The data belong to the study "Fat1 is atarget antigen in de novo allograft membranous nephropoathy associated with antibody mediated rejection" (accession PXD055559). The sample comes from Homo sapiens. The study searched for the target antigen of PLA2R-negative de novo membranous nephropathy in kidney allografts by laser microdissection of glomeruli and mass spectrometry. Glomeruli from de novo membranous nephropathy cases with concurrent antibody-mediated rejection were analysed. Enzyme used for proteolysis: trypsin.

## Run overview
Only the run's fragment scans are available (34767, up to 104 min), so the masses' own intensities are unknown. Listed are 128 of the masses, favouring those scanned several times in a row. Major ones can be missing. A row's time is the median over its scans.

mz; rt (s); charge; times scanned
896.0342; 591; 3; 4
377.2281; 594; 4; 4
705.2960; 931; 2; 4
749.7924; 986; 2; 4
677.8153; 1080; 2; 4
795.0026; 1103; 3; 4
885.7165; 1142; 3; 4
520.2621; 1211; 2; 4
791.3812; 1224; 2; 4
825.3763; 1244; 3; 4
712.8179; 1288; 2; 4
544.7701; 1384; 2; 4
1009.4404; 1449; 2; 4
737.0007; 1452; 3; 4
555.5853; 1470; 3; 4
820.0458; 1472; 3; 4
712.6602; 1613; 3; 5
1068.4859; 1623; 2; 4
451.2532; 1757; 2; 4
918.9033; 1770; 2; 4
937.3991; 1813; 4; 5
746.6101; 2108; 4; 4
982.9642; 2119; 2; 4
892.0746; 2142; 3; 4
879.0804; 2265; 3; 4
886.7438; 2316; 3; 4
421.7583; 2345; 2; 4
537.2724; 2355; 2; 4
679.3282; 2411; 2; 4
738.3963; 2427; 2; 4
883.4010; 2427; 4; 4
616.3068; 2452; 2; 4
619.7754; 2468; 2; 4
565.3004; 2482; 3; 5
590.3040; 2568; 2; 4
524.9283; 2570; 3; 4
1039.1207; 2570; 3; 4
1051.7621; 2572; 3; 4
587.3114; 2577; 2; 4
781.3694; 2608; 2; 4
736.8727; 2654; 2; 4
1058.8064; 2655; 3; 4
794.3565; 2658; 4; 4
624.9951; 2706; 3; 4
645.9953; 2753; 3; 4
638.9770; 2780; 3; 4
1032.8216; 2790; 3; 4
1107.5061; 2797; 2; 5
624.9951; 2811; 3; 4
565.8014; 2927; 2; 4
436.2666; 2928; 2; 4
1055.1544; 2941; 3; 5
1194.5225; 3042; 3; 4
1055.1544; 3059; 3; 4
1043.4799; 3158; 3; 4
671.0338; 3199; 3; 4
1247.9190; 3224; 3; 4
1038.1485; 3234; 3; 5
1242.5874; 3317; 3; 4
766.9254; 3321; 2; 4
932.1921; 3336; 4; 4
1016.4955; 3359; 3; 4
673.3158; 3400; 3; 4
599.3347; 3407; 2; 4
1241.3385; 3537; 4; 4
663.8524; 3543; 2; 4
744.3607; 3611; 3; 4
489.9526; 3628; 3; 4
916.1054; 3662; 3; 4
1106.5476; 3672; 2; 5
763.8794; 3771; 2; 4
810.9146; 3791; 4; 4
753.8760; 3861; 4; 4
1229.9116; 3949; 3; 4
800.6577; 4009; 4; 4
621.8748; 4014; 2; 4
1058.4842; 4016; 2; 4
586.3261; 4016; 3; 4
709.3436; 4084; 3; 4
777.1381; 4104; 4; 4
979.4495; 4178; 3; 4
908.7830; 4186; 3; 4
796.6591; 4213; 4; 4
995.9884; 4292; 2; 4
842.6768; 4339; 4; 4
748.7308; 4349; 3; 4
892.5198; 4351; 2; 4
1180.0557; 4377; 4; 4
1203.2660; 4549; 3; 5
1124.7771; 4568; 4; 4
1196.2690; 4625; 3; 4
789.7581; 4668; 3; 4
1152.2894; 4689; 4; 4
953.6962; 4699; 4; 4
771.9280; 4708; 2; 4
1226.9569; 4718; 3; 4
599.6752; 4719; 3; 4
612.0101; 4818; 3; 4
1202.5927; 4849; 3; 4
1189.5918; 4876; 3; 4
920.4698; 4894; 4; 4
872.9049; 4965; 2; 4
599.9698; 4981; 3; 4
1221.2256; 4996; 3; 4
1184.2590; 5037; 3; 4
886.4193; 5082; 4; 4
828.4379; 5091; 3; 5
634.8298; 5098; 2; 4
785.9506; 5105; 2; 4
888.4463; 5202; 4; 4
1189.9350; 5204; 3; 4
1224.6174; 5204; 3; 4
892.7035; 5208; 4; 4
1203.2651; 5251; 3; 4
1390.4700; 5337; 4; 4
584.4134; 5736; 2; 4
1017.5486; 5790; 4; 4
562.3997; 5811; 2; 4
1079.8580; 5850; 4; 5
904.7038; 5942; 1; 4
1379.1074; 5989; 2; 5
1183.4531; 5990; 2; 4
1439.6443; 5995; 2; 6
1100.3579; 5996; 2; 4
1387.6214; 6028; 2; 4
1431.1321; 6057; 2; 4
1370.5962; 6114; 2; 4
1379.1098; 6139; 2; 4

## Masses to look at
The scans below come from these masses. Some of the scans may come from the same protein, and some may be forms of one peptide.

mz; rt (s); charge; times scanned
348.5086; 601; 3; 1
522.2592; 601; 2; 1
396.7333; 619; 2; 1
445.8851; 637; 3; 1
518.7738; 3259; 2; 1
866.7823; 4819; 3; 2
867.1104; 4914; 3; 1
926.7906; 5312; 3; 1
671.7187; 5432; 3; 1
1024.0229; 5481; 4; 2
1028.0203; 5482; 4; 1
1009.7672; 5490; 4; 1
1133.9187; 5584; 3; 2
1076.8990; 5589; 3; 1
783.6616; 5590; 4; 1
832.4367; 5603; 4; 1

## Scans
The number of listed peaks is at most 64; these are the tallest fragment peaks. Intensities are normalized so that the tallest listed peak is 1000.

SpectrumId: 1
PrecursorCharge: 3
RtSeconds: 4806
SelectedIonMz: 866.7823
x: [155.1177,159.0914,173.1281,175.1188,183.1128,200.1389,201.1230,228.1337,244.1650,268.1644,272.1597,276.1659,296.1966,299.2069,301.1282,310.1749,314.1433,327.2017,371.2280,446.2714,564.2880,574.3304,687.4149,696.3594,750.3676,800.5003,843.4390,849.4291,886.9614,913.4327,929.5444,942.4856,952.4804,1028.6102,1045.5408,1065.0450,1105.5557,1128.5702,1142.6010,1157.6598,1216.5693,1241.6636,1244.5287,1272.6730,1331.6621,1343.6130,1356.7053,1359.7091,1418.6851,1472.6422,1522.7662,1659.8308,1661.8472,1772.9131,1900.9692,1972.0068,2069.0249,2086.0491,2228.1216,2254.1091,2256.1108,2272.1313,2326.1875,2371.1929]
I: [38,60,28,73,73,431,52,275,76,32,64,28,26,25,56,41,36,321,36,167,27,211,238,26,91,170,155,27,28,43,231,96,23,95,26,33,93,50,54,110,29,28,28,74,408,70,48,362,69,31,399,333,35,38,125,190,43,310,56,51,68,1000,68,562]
Top hit: NLVWNAGALHYSDEVEIIQGLTR (very strong, 99%)
Peak labels: immonium W 159.0914, y1 175.1188, a2 200.1389, b2 228.1337, int(GLT) 272.1597, y2 276.1659, a3 299.2069, int(WN) 301.1282, b3-NH3 310.1749, int(NAGA) 314.1433, b3 327.2017, y4 446.2714, y5 574.3304, y6 687.4149, y7 800.5003, y15++ 886.9614, y8 929.5444, y17-NH3++ 942.4856, y9 1028.6102, b20++ 1105.5557, y10 1157.6598, y11 1272.6730, y12 1359.7091, y13 1522.7662, y14 1659.8308, y15 1772.9131, y17 1900.9692, y18 1972.0068, y19-NH3 2069.0249, y19 2086.0491, y20-H2O 2254.1091, y20 2272.1313, y21 2371.1929

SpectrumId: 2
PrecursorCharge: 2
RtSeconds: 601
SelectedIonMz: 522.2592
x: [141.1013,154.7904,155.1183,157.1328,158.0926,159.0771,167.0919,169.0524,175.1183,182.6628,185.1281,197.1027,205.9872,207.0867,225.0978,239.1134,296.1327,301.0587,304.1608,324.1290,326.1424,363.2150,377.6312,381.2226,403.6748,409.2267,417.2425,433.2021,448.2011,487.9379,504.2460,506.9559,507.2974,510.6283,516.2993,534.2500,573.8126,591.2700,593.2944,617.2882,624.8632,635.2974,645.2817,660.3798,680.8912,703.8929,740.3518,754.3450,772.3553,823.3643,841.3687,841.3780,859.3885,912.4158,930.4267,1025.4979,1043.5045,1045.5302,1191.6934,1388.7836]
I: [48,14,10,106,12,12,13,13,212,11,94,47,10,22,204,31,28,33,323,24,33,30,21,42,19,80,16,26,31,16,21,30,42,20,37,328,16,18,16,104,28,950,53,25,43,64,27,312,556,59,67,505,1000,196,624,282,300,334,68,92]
Top hit: IASHTTEER (very strong, 99%)
Peak labels: a2 157.1328, y1-NH3 158.0926, int(AS) 159.0771, y1 175.1183, b2 185.1281, int(SH-CO) 197.1027, int(SH-H2O) 207.0867, int(SH) 225.0978, int(HT) 239.1134, int(ASH) 296.1327, y2 304.1608, int(SHT) 326.1424, y3 433.2021, y4 534.2500, y5-H2O 617.2882, y5 635.2974, b7 740.3518, y6-H2O 754.3450, y6 772.3553, y7-H2O 841.3780, y7 859.3885, y8-H2O 912.4158, y8 930.4267, parent 1043.5045

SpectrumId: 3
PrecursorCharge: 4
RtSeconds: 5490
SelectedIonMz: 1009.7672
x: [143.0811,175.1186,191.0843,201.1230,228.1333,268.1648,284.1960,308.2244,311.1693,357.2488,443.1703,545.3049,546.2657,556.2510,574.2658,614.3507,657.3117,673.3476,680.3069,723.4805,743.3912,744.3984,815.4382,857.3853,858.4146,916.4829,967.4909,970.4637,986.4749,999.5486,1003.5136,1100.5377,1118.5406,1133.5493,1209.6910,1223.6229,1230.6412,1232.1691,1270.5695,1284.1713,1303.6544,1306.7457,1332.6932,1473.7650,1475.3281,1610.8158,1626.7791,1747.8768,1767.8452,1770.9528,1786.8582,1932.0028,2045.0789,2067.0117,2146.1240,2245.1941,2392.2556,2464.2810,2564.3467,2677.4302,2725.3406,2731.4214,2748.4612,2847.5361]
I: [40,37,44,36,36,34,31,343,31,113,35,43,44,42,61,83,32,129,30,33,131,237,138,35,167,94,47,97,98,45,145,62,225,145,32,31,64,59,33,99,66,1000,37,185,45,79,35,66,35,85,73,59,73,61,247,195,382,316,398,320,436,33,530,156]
Top hit: SMQGGLVGNDETVALTAFVTIALHHGLAVFQDEGAEPLK (very strong, 99%)
Peak labels: a2 191.0843, int(TV) 201.1230, int(GGL) 228.1333, int(VAL) 284.1960, y3 357.2488, b5-H2O 443.1703, a6 546.2657, b6-H2O 556.2510, b6 574.2658, y6 614.3507, y7 743.3912, y8 858.4146, y9 986.4749, y10 1133.5493, y36+++ 1230.6412, b13-H2O 1270.5695, y12 1303.6544, y14 1473.7650, y15 1610.8158, b17-H2O 1626.7791, y16 1747.8768, y18 1932.0028, y19 2045.0789, y20 2146.1240, y21 2245.1941, y22 2392.2556, y24 2564.3467, y25 2677.4302, y26-NH3 2731.4214, y26 2748.4612, y27 2847.5361

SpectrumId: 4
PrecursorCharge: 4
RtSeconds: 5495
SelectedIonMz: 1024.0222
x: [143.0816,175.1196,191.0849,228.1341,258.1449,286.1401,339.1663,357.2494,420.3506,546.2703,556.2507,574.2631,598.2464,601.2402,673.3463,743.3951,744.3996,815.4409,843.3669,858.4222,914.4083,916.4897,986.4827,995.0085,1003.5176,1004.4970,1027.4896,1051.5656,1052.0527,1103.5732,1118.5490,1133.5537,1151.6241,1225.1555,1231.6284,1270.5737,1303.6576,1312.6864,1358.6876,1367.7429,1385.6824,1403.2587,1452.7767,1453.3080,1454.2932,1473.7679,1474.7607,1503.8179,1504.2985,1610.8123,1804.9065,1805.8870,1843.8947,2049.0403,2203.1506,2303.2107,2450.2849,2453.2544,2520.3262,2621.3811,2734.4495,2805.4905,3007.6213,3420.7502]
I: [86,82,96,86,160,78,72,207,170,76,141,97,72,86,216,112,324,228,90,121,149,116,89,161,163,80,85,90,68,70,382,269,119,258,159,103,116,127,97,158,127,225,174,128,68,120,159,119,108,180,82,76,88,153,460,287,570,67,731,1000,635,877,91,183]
Relative to scan 3, the neutral mass is about 57.02 Da heavier. Recurring here: scan 3's y3, y7, y8, y9, y10, y12, y14 and y15. Shifted by that mass: scan 3's y16 to 1804.9065, y20 to 2203.1506, y24 to 2621.3811, y25 to 2734.4495, y26 to 2805.4905.
Top hit: SMQGGLVGNDETVALTAFVTIALH[Carbamidomethyl]HGLAVFQDEGAEPLK (moderate, 75%); SMQGGLVGNDETVALTAFVTIALHH[Carbamidomethyl]GLAVFQDEGAEPLK (very weak, 15%)
Positional isomers that this scan does not fully resolve.
Peak labels (first sequence): a2 191.0849, int(GGL) 228.1341, y3 357.2494, a6 546.2703, b6-H2O 556.2507, b6 574.2631, b7 673.3463, y7 743.3951, y8 858.4222, y9 986.4827, y18++ 995.0085, y19++ 1051.5656, y10 1133.5537, y21++ 1151.6241, y22++ 1225.1555, b13-H2O 1270.5737, y12 1303.6576, y25++ 1367.7429, y26++ 1403.2587, y27++ 1452.7767, y14 1473.7679, y14 13C 1474.7607, y15 1610.8123, y16 1804.9065, y20 2203.1506, y23 2520.3262, y24 2621.3811, y25 2734.4495, y26 2805.4905, y32 3420.7502

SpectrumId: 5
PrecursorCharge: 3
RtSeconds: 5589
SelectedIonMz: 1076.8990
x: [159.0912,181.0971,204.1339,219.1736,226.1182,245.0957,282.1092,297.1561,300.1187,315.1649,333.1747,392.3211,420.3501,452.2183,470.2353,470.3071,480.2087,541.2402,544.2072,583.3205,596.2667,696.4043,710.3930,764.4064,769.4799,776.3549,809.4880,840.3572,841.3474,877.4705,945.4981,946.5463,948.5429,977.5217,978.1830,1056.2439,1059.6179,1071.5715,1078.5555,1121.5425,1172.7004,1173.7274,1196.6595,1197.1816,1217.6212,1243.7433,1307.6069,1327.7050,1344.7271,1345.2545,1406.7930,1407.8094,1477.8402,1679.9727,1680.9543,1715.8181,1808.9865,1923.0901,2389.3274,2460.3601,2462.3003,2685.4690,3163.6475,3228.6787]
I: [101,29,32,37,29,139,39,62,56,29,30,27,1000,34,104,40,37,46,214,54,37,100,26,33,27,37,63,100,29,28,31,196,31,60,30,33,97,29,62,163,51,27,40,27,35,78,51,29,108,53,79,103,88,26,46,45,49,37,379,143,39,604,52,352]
Top hit: PSDP[Oxidation]MPQAPALWIETTAYALLHLLLHEGK (weak, 55%); PSDPM[Oxidation]PQAPALWIETTAYALLHLLLHEGK (weak, 45%)
Positional isomers that this scan does not fully resolve.
Peak labels (first sequence): immonium W 159.0912, y2 204.1339, int(PQ) 226.1182, int(P[Oxidation]M) 245.0957, b3-H2O 282.1092, int(PQA) 297.1561, b3 300.1187, y3-H2O 315.1649, y3 333.1747, y4 470.2353, int(P[Oxidation]MPQA) 541.2402, b5 544.2072, y5 583.3205, y6 696.4043, y7 809.4880, b8 840.3572, y8 946.5463, y9 1059.6179, y11 1243.7433, b12 1307.6069, y13 1477.8402, y16 1808.9865, y21 2389.3274, y22 2460.3601, y24 2685.4690, parent 3228.6787

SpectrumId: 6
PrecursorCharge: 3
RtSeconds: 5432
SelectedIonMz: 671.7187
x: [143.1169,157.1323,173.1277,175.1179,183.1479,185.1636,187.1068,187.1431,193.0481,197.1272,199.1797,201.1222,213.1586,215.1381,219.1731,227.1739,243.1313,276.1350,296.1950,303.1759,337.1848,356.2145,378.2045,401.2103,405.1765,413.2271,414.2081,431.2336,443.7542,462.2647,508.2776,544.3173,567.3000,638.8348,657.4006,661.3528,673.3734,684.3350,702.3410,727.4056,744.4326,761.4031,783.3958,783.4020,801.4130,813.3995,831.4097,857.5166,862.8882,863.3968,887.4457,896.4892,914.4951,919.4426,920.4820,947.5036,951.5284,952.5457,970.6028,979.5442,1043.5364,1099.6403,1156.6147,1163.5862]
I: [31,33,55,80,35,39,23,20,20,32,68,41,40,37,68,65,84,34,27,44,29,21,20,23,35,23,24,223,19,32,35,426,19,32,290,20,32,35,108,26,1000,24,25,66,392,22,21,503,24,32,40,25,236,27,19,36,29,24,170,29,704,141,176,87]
Top hit: M[Oxidation]KEPLSVLEILSLIQQR (very strong, 99%)
Peak labels: int(LS-CO) 173.1277, y1 175.1179, int(VL-CO) 185.1636, int(SV) 187.1068, int(IL-CO) 199.1797, int(LS) 201.1222, int(VL) 213.1586, int(LE-CO) 215.1381, int(IL) 227.1739, int(LE) 243.1313, b2 276.1350, y2 303.1759, int(LEI) 356.2145, b7++ 401.2103, b3 405.1765, y3-NH3 414.2081, y3 431.2336, y4 544.3173, y5 657.4006, b6-H2O 684.3350, b6 702.3410, y6-NH3 727.4056, y6 744.4326, b7-H2O 783.4020, b7 801.4130, y7 857.5166, b8-H2O 896.4892, b8 914.4951, y8 970.6028, b9-CH4SO 979.5442, b9 1043.5364, y9 1099.6403, b10 1156.6147

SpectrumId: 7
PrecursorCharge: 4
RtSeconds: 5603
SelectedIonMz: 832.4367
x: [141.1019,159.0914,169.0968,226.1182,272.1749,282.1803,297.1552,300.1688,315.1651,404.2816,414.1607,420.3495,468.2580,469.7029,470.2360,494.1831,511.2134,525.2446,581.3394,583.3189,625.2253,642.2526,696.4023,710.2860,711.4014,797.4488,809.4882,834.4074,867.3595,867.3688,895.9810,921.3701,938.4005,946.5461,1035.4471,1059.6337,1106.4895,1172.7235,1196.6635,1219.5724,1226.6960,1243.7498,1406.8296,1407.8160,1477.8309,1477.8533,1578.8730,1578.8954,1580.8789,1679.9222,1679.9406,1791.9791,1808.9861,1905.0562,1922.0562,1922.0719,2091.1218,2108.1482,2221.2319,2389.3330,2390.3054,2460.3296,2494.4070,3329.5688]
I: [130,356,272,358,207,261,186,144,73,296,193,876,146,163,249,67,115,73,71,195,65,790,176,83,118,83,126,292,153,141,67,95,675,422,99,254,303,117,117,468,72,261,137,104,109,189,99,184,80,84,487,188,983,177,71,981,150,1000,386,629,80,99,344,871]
Top hit: NPSDPMPQAPALWIETTAYALLHLLLHEGK (strong, 95%)
Peak labels: int(AP-CO) 141.1019, immonium W 159.0914, int(AP) 169.0968, int(PQ) 226.1182, int(LW-CO) 272.1749, int(PAL) 282.1803, int(PQA) 297.1552, int(LW) 300.1688, y3-H2O 315.1651, b4 414.1607, int(PALW) 468.2580, y4 470.2360, b5-NH3 494.1831, b5 511.2134, int(PMPQA) 525.2446, int(PALWI) 581.3394, y5 583.3189, b6-NH3 625.2253, b6 642.2526, y6 696.4023, y7 809.4882, b8 867.3688, b9-NH3 921.3701, b9 938.4005, y8 946.5461, b10 1035.4471, y9 1059.6337, b11 1106.4895, y10 1172.7235, b12 1219.5724, y11 1243.7498, y13 1477.8533, y14 1578.8954, y15 1679.9406, y16 1808.9861, y17-NH3 1905.0562, y17 1922.0719, y18-NH3 2091.1218, y18 2108.1482, y19 2221.2319, y21 2389.3330

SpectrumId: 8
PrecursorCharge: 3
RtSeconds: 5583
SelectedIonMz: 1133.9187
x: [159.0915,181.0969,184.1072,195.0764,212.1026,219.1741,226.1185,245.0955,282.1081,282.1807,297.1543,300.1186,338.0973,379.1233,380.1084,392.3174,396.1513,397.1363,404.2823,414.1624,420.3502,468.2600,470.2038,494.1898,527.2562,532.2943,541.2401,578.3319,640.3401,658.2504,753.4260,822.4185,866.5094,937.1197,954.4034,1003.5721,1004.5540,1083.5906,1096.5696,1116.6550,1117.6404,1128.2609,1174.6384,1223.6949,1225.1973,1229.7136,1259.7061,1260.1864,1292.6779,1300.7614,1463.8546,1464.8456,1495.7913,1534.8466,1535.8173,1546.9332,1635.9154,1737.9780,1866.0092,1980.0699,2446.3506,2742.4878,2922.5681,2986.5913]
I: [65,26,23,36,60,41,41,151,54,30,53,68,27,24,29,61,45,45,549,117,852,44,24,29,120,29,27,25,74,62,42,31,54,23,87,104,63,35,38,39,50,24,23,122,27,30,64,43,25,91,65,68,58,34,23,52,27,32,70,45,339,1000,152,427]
Top hit: NPSDPM[Oxidation]PQAPALWIETTAYALLHLLLH[Carbamidomethyl]EGK (weak, 50%); NPSDP[Oxidation]MPQAPALWIETTAYALLHLLLH[Carbamidomethyl]EGK (very weak, 15%); NPSDPM[Oxidation]PQAPALWIETTAYALLHLLLHE[Carbamidomethyl]GK (very weak, 5%)
Positional isomers that this scan does not fully resolve.
Peak labels (first sequence): immonium W 159.0915, a2 184.1072, b2-NH3 195.0764, b2 212.1026, int(PQ) 226.1185, int(PM[Oxidation]) 245.0955, b3-NH3 282.1081, int(PAL) 282.1807, int(PQA) 297.1543, int(PSD) 300.1186, b4-H2O 396.1513, b4-NH3 397.1363, b4 414.1624, int(PALW) 468.2600, int(PM[Oxidation]PQ) 470.2038, b5-NH3 494.1898, y4 527.2562, int(PM[Oxidation]PQA) 541.2401, int(PQAPAL) 578.3319, y5 640.3401, b6 658.2504, y6 753.4260, y7 866.5094, b9 954.4034, y8 1003.5721, y9 1116.6550, y21++ 1223.6949, y11 1300.7614, y12 1463.8546, y12 13C 1464.8456, y14 1635.9154, y16 1866.0092, y21 2446.3506, y24 2742.4878, y26 2986.5913

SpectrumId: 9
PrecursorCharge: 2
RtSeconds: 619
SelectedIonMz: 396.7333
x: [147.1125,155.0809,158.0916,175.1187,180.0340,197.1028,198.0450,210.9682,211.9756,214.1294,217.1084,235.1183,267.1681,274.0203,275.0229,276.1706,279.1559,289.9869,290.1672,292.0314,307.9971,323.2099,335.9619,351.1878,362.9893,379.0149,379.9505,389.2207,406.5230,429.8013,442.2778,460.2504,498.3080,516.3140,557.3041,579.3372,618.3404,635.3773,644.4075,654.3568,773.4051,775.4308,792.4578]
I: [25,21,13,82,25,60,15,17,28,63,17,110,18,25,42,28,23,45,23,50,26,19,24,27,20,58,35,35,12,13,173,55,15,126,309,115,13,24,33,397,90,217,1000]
Top hit: GRHPLGR (strong, 85%)
Peak labels: y1-NH3 158.0916, y1 175.1187, b2-NH3 197.1028, b2 214.1294, y5++ 290.1672, b3 351.1878, y4 442.2778, y5 579.3372, b6 618.3404, parent 792.4578

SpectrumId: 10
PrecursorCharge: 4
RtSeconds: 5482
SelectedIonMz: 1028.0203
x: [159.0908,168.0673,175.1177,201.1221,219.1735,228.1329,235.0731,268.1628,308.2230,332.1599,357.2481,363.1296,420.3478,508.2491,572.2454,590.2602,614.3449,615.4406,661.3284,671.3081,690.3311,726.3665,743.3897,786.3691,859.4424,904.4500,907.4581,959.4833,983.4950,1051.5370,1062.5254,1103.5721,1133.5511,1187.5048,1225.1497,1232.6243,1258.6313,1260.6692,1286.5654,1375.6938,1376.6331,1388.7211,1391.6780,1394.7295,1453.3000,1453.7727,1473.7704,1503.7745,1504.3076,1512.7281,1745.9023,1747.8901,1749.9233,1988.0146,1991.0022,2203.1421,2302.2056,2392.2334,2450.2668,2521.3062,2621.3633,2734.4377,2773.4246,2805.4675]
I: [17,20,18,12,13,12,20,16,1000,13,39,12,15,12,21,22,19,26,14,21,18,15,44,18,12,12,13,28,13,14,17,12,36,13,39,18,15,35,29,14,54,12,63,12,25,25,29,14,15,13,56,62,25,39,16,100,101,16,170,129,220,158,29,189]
Top hit: SM[Oxidation]QGGLVGNDETVALTAFVTIALHH[Carbamidomethyl]GLAVFQDEGAEPLK (very weak, 20%); SM[Oxidation]QGGLVGNDETVALTAFVTIALH[Carbamidomethyl]HGLAVFQDEGAEPLK (very weak, 20%)
Positional isomers that this scan does not fully resolve.
Peak labels (first sequence): int(GGL) 228.1329, b2 235.0731, y3 357.2481, b3 363.1296, b6-H2O 572.2454, b6 590.2602, y6 614.3449, b7-H2O 671.3081, y7-NH3 726.3665, y7 743.3897, y17++ 959.4833, y19++ 1051.5370, y10 1133.5511, b12-H2O 1187.5048, y22++ 1225.1497, y11 1232.6243, y23++ 1260.6692, b13-H2O 1286.5654, b27-H2O++ 1394.7295, y14 1473.7704, y20 2203.1421, y21 2302.2056, y24 2621.3633, y25 2734.4377, y26 2805.4675

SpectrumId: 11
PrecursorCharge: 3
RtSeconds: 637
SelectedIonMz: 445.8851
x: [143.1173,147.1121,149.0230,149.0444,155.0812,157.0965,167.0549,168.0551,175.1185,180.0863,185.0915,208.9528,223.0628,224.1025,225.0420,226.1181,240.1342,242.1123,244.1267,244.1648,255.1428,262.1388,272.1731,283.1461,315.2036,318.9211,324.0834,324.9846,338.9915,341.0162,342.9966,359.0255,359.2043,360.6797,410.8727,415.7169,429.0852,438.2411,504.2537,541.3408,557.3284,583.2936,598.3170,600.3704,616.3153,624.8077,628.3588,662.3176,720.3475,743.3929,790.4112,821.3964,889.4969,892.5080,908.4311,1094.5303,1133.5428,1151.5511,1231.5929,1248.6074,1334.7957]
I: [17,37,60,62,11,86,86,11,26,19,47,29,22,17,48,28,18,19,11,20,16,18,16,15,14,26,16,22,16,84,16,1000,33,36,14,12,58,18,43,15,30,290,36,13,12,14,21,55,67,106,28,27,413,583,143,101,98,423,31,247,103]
Top hit: SPGSVSTHHSSPR (very strong, 99%)
Peak labels: a2 157.0965, y1 175.1185, b2 185.0915, b3-H2O 224.1025, int(GSV-H2O) 226.1181, b3 242.1123, int(GSV) 244.1267, y2-NH3 255.1428, y2 272.1731, y5-H2O++ 283.1461, y3 359.2043, y6++ 360.6797, y9++ 504.2537, y5 583.2936, y12++ 624.8077, y6 720.3475, y7 821.3964, y8 908.4311, y10 1094.5303, y11-H2O 1133.5428, y11 1151.5511, y12 1248.6074

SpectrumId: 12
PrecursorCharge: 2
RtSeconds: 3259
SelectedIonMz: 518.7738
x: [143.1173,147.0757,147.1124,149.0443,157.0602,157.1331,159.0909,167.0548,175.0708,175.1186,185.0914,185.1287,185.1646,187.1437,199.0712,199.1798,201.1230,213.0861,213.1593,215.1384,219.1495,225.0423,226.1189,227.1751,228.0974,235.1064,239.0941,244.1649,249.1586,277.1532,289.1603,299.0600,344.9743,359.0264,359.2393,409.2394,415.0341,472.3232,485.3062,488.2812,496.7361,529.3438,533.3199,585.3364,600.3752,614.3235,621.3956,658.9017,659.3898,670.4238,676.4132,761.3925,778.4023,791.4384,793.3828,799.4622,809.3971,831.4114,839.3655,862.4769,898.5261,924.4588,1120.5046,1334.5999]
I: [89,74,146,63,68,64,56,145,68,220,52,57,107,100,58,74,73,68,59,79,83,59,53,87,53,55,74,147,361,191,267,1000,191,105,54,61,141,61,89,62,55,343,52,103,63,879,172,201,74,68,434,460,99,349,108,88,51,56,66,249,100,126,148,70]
Top hit: SSADFGLLAR (very strong, 99%)
Peak labels: a2 147.0757, b2-H2O 157.0602, b2 175.0708, y1 175.1186, b3-H2O 228.0974, y3 359.2393, y4 472.3232, y5 529.3438, y6-NH3 659.3898, y6 676.4132, y7 791.4384, y8 862.4769

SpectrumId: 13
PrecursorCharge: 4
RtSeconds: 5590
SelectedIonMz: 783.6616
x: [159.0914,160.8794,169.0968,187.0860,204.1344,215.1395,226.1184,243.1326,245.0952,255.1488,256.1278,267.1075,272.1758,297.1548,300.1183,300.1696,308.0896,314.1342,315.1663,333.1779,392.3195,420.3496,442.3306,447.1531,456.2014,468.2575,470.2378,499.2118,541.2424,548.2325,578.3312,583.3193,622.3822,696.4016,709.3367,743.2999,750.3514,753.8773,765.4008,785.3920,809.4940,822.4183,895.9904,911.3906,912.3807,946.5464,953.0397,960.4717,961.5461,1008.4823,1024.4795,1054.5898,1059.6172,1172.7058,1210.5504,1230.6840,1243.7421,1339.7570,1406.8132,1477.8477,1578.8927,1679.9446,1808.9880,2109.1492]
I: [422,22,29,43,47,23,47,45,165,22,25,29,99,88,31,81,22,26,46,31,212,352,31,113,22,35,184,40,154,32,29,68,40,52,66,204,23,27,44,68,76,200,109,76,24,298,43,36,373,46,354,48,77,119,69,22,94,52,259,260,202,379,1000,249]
Compared with scan 7, the neutral mass is about 195.10 Da lighter. Recurring here: that scan's y8, y9, y10, y11, y13, y14, y15 and y16. Moved by the same mass: that scan's b6 to 447.1531 (b4 here), b9 to 743.2999 (b7 here), b11 to 911.3906 (b9 here), b12 to 1024.4795 (b10 here).
Top hit: SDPM[Oxidation]PQAPALWIETTAYALLHLLLHEGK (strong, 95%)
Peak labels: immonium W 159.0914, int(AP) 169.0968, y2 204.1344, int(IE-CO) 215.1395, int(PQ) 226.1184, int(IE) 243.1326, int(PM[Oxidation]) 245.0952, int(HE) 267.1075, int(LW-CO) 272.1758, int(PQA) 297.1548, b3 300.1183, int(LW) 300.1696, y3-H2O 315.1663, y3 333.1779, b4 447.1531, int(PALW) 468.2575, y4 470.2378, int(PM[Oxidation]PQA) 541.2424, int(PQAPAL) 578.3312, y5 583.3193, y11++ 622.3822, y6 696.4016, b7 743.2999, y7 809.4940, y16-H2O++ 895.9904, b9 911.3906, y8 946.5464, y17-NH3++ 953.0397, b10-CH4SO 960.4717, y17++ 961.5461, b10 1024.4795, y18++ 1054.5898, y9 1059.6172, y10 1172.7058, b11 1210.5504, y22++ 1230.6840, y11 1243.7421, y12 1406.8132, y13 1477.8477, y14 1578.8927, y15 1679.9446, y16 1808.9880

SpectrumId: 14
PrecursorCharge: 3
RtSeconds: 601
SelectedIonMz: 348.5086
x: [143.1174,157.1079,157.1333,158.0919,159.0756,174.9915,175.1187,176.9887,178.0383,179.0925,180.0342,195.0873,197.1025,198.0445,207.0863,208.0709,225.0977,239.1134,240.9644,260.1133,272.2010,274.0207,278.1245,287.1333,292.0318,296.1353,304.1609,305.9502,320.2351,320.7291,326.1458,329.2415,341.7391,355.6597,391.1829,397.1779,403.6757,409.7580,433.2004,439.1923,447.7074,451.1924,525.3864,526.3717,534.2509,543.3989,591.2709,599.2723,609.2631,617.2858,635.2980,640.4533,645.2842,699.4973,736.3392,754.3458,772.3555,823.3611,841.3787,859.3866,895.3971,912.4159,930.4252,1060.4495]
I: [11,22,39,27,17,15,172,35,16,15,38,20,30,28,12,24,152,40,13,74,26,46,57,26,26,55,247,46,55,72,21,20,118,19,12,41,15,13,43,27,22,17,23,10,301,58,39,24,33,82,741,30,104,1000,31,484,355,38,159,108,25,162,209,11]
The same neutral mass as scan 2, at another charge and at about the same time. The peaks in common include that scan's y1, y2, y3, y4, y5, y6, y7 and y8.
Top hit: IASHTTEER (very strong, 99%)
Peak labels: y1-H2O 157.1079, a2 157.1333, y1-NH3 158.0919, int(AS) 159.0756, y1 175.1187, int(SH-CO) 197.1025, int(SH-H2O) 207.0863, int(SH) 225.0977, int(HT) 239.1134, int(ASH-H2O) 278.1245, y2-NH3 287.1333, int(ASH) 296.1353, y2 304.1609, int(SHT) 326.1458, y3 433.2004, y4 534.2509, y5-H2O 617.2858, y5 635.2980, y6-H2O 754.3458, y6 772.3555, y7-H2O 841.3787, y7 859.3866, y8-H2O 912.4159, y8 930.4252

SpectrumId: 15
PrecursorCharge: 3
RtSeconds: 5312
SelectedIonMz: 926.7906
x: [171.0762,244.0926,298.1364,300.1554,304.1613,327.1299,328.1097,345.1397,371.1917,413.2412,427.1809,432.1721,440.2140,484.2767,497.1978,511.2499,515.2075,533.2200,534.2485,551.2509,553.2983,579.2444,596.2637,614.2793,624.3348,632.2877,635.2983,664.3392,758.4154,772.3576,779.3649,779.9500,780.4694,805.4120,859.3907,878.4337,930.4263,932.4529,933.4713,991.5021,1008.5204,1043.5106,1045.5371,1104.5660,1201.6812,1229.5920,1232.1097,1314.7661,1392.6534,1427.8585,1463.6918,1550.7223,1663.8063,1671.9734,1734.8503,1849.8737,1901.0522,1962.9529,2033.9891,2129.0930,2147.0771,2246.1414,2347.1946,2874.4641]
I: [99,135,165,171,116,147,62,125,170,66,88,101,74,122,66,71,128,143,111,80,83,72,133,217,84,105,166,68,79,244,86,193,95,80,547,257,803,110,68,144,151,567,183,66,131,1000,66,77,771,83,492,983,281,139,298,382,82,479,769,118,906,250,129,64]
Against scan 14, this peptide measures about 1734.85 Da heavier. Recurring here: that scan's y2, y4, y5, y6, y7 and y8.
Top hit: STQDTVIALDALSAYWIASHTTEER (very strong, 99%)
Peak labels: b2-H2O 171.0762, int(QD) 244.0926, int(ALD) 300.1554, y2 304.1613, int(TQD-H2O) 327.1299, int(TQD) 345.1397, int(ALDA) 371.1917, int(IALD) 413.2412, b4 432.1721, b5-H2O 515.2075, b5 533.2200, y4 534.2485, b6-H2O 614.2793, b6 632.2877, y5 635.2983, y6 772.3576, y7 859.3907, y8 930.4263, y9 1043.5106, y10 1229.5920, y11 1392.6534, y12 1463.6918, y13 1550.7223, y14 1663.8063, y15 1734.8503, y16 1849.8737, y17 1962.9529, y18 2033.9891, y19 2147.0771, y20 2246.1414, y21 2347.1946

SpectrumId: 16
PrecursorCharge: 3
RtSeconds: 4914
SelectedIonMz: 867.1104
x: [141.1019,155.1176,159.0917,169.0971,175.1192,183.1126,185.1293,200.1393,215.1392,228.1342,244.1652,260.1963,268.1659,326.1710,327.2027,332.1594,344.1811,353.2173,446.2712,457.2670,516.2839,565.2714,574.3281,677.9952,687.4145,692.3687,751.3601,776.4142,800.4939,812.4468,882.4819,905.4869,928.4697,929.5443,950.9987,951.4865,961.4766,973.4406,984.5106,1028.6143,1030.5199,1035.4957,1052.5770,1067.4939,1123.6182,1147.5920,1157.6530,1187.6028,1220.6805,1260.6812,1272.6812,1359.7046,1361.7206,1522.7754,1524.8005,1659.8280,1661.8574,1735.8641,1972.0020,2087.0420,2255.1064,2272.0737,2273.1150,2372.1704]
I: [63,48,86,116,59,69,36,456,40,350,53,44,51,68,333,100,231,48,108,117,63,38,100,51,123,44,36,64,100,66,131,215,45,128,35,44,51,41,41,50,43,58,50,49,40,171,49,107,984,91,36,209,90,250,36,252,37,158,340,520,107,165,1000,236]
Compared with scan 1, the neutral mass is about 0.98 Da heavier. Shared peaks include scan 1's y8, y9, y10, y11, y12, y13, y14 and y18. Moved by the same mass: scan 1's y19 to 2087.0420, y20 to 2273.1150, y21 to 2372.1704.
Top hit: NLVWN[Deamidated]AGALHYSDEVEIIQGLTR (strong, 90%)
Peak labels: immonium W 159.0917, y1 175.1192, int(AL) 185.1293, a2 200.1393, int(LT) 215.1392, b2 228.1342, b3 327.2027, y4 446.2712, y5 574.3281, y6 687.4145, y7 800.4939, y8 929.5443, y17++ 950.9987, y9 1028.6143, y10 1157.6530, y11 1272.6812, y12 1359.7046, y13 1522.7754, y14 1659.8280, y18 1972.0020, y19 2087.0420, y20-H2O 2255.1064, y20 2273.1150, y21 2372.1704

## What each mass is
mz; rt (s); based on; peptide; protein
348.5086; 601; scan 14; IASHTTEER; C4B (or a close relative)
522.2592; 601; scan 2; IASHTTEER; C4B (or a close relative)
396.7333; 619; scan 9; GRHPLGR; PLA2R1
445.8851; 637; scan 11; SPGSVSTHHSSPR; MAGI2
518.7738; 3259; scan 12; SSADFGLLAR; EXOC3L2
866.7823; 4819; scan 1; NLVWNAGALHYSDEVEIIQGLTR; COL6A1
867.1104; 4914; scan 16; NLVWN[Deamidated]AGALHYSDEVEIIQGLTR; COL6A1
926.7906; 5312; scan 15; STQDTVIALDALSAYWIASHTTEER; C4B (or a close relative)
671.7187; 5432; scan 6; M[Oxidation]KEPLSVLEILSLIQQR; EXOC3L2
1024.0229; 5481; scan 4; SMQGGLVGNDETVALTAFVTIALH[Carbamidomethyl]HGLAVFQDEGAEPLK (site uncertain); C4B (or a close relative)
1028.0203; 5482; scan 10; SM[Oxidation]QGGLVGNDETVALTAFVTIALHH[Carbamidomethyl]GLAVFQDEGAEPLK (only a guess); C4B (or a close relative), if the peptide is right
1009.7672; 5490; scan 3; SMQGGLVGNDETVALTAFVTIALHHGLAVFQDEGAEPLK; C4B (or a close relative)
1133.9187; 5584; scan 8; NPSDPM[Oxidation]PQAPALWIETTAYALLHLLLH[Carbamidomethyl]EGK (uncertain); C4B (or a close relative), if the peptide is right
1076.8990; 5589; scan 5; PSDP[Oxidation]MPQAPALWIETTAYALLHLLLHEGK (site uncertain); C4B (or a close relative)
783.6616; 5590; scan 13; SDPM[Oxidation]PQAPALWIETTAYALLHLLLHEGK; C4B (or a close relative)
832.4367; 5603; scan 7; NPSDPMPQAPALWIETTAYALLHLLLHEGK; C4B (or a close relative)

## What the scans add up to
- Scans 2, 3, 4, 5, 7, 13, 14 and 15: 6 peptides of Complement C4-B (C4B, P0C0L5). These scans cover residues 1127-1165, 1249-1278 and 1301-1325 of its 1744 residues. Each could also come from a close relative. Scans 8 and 10 may belong here too.
- Scans 6 and 12: 2 peptides of Exocyst complex component 3-like protein 2 (EXOC3L2, Q2M3D2). These scans cover residues 100-109 and 169-185 of its 802 residues.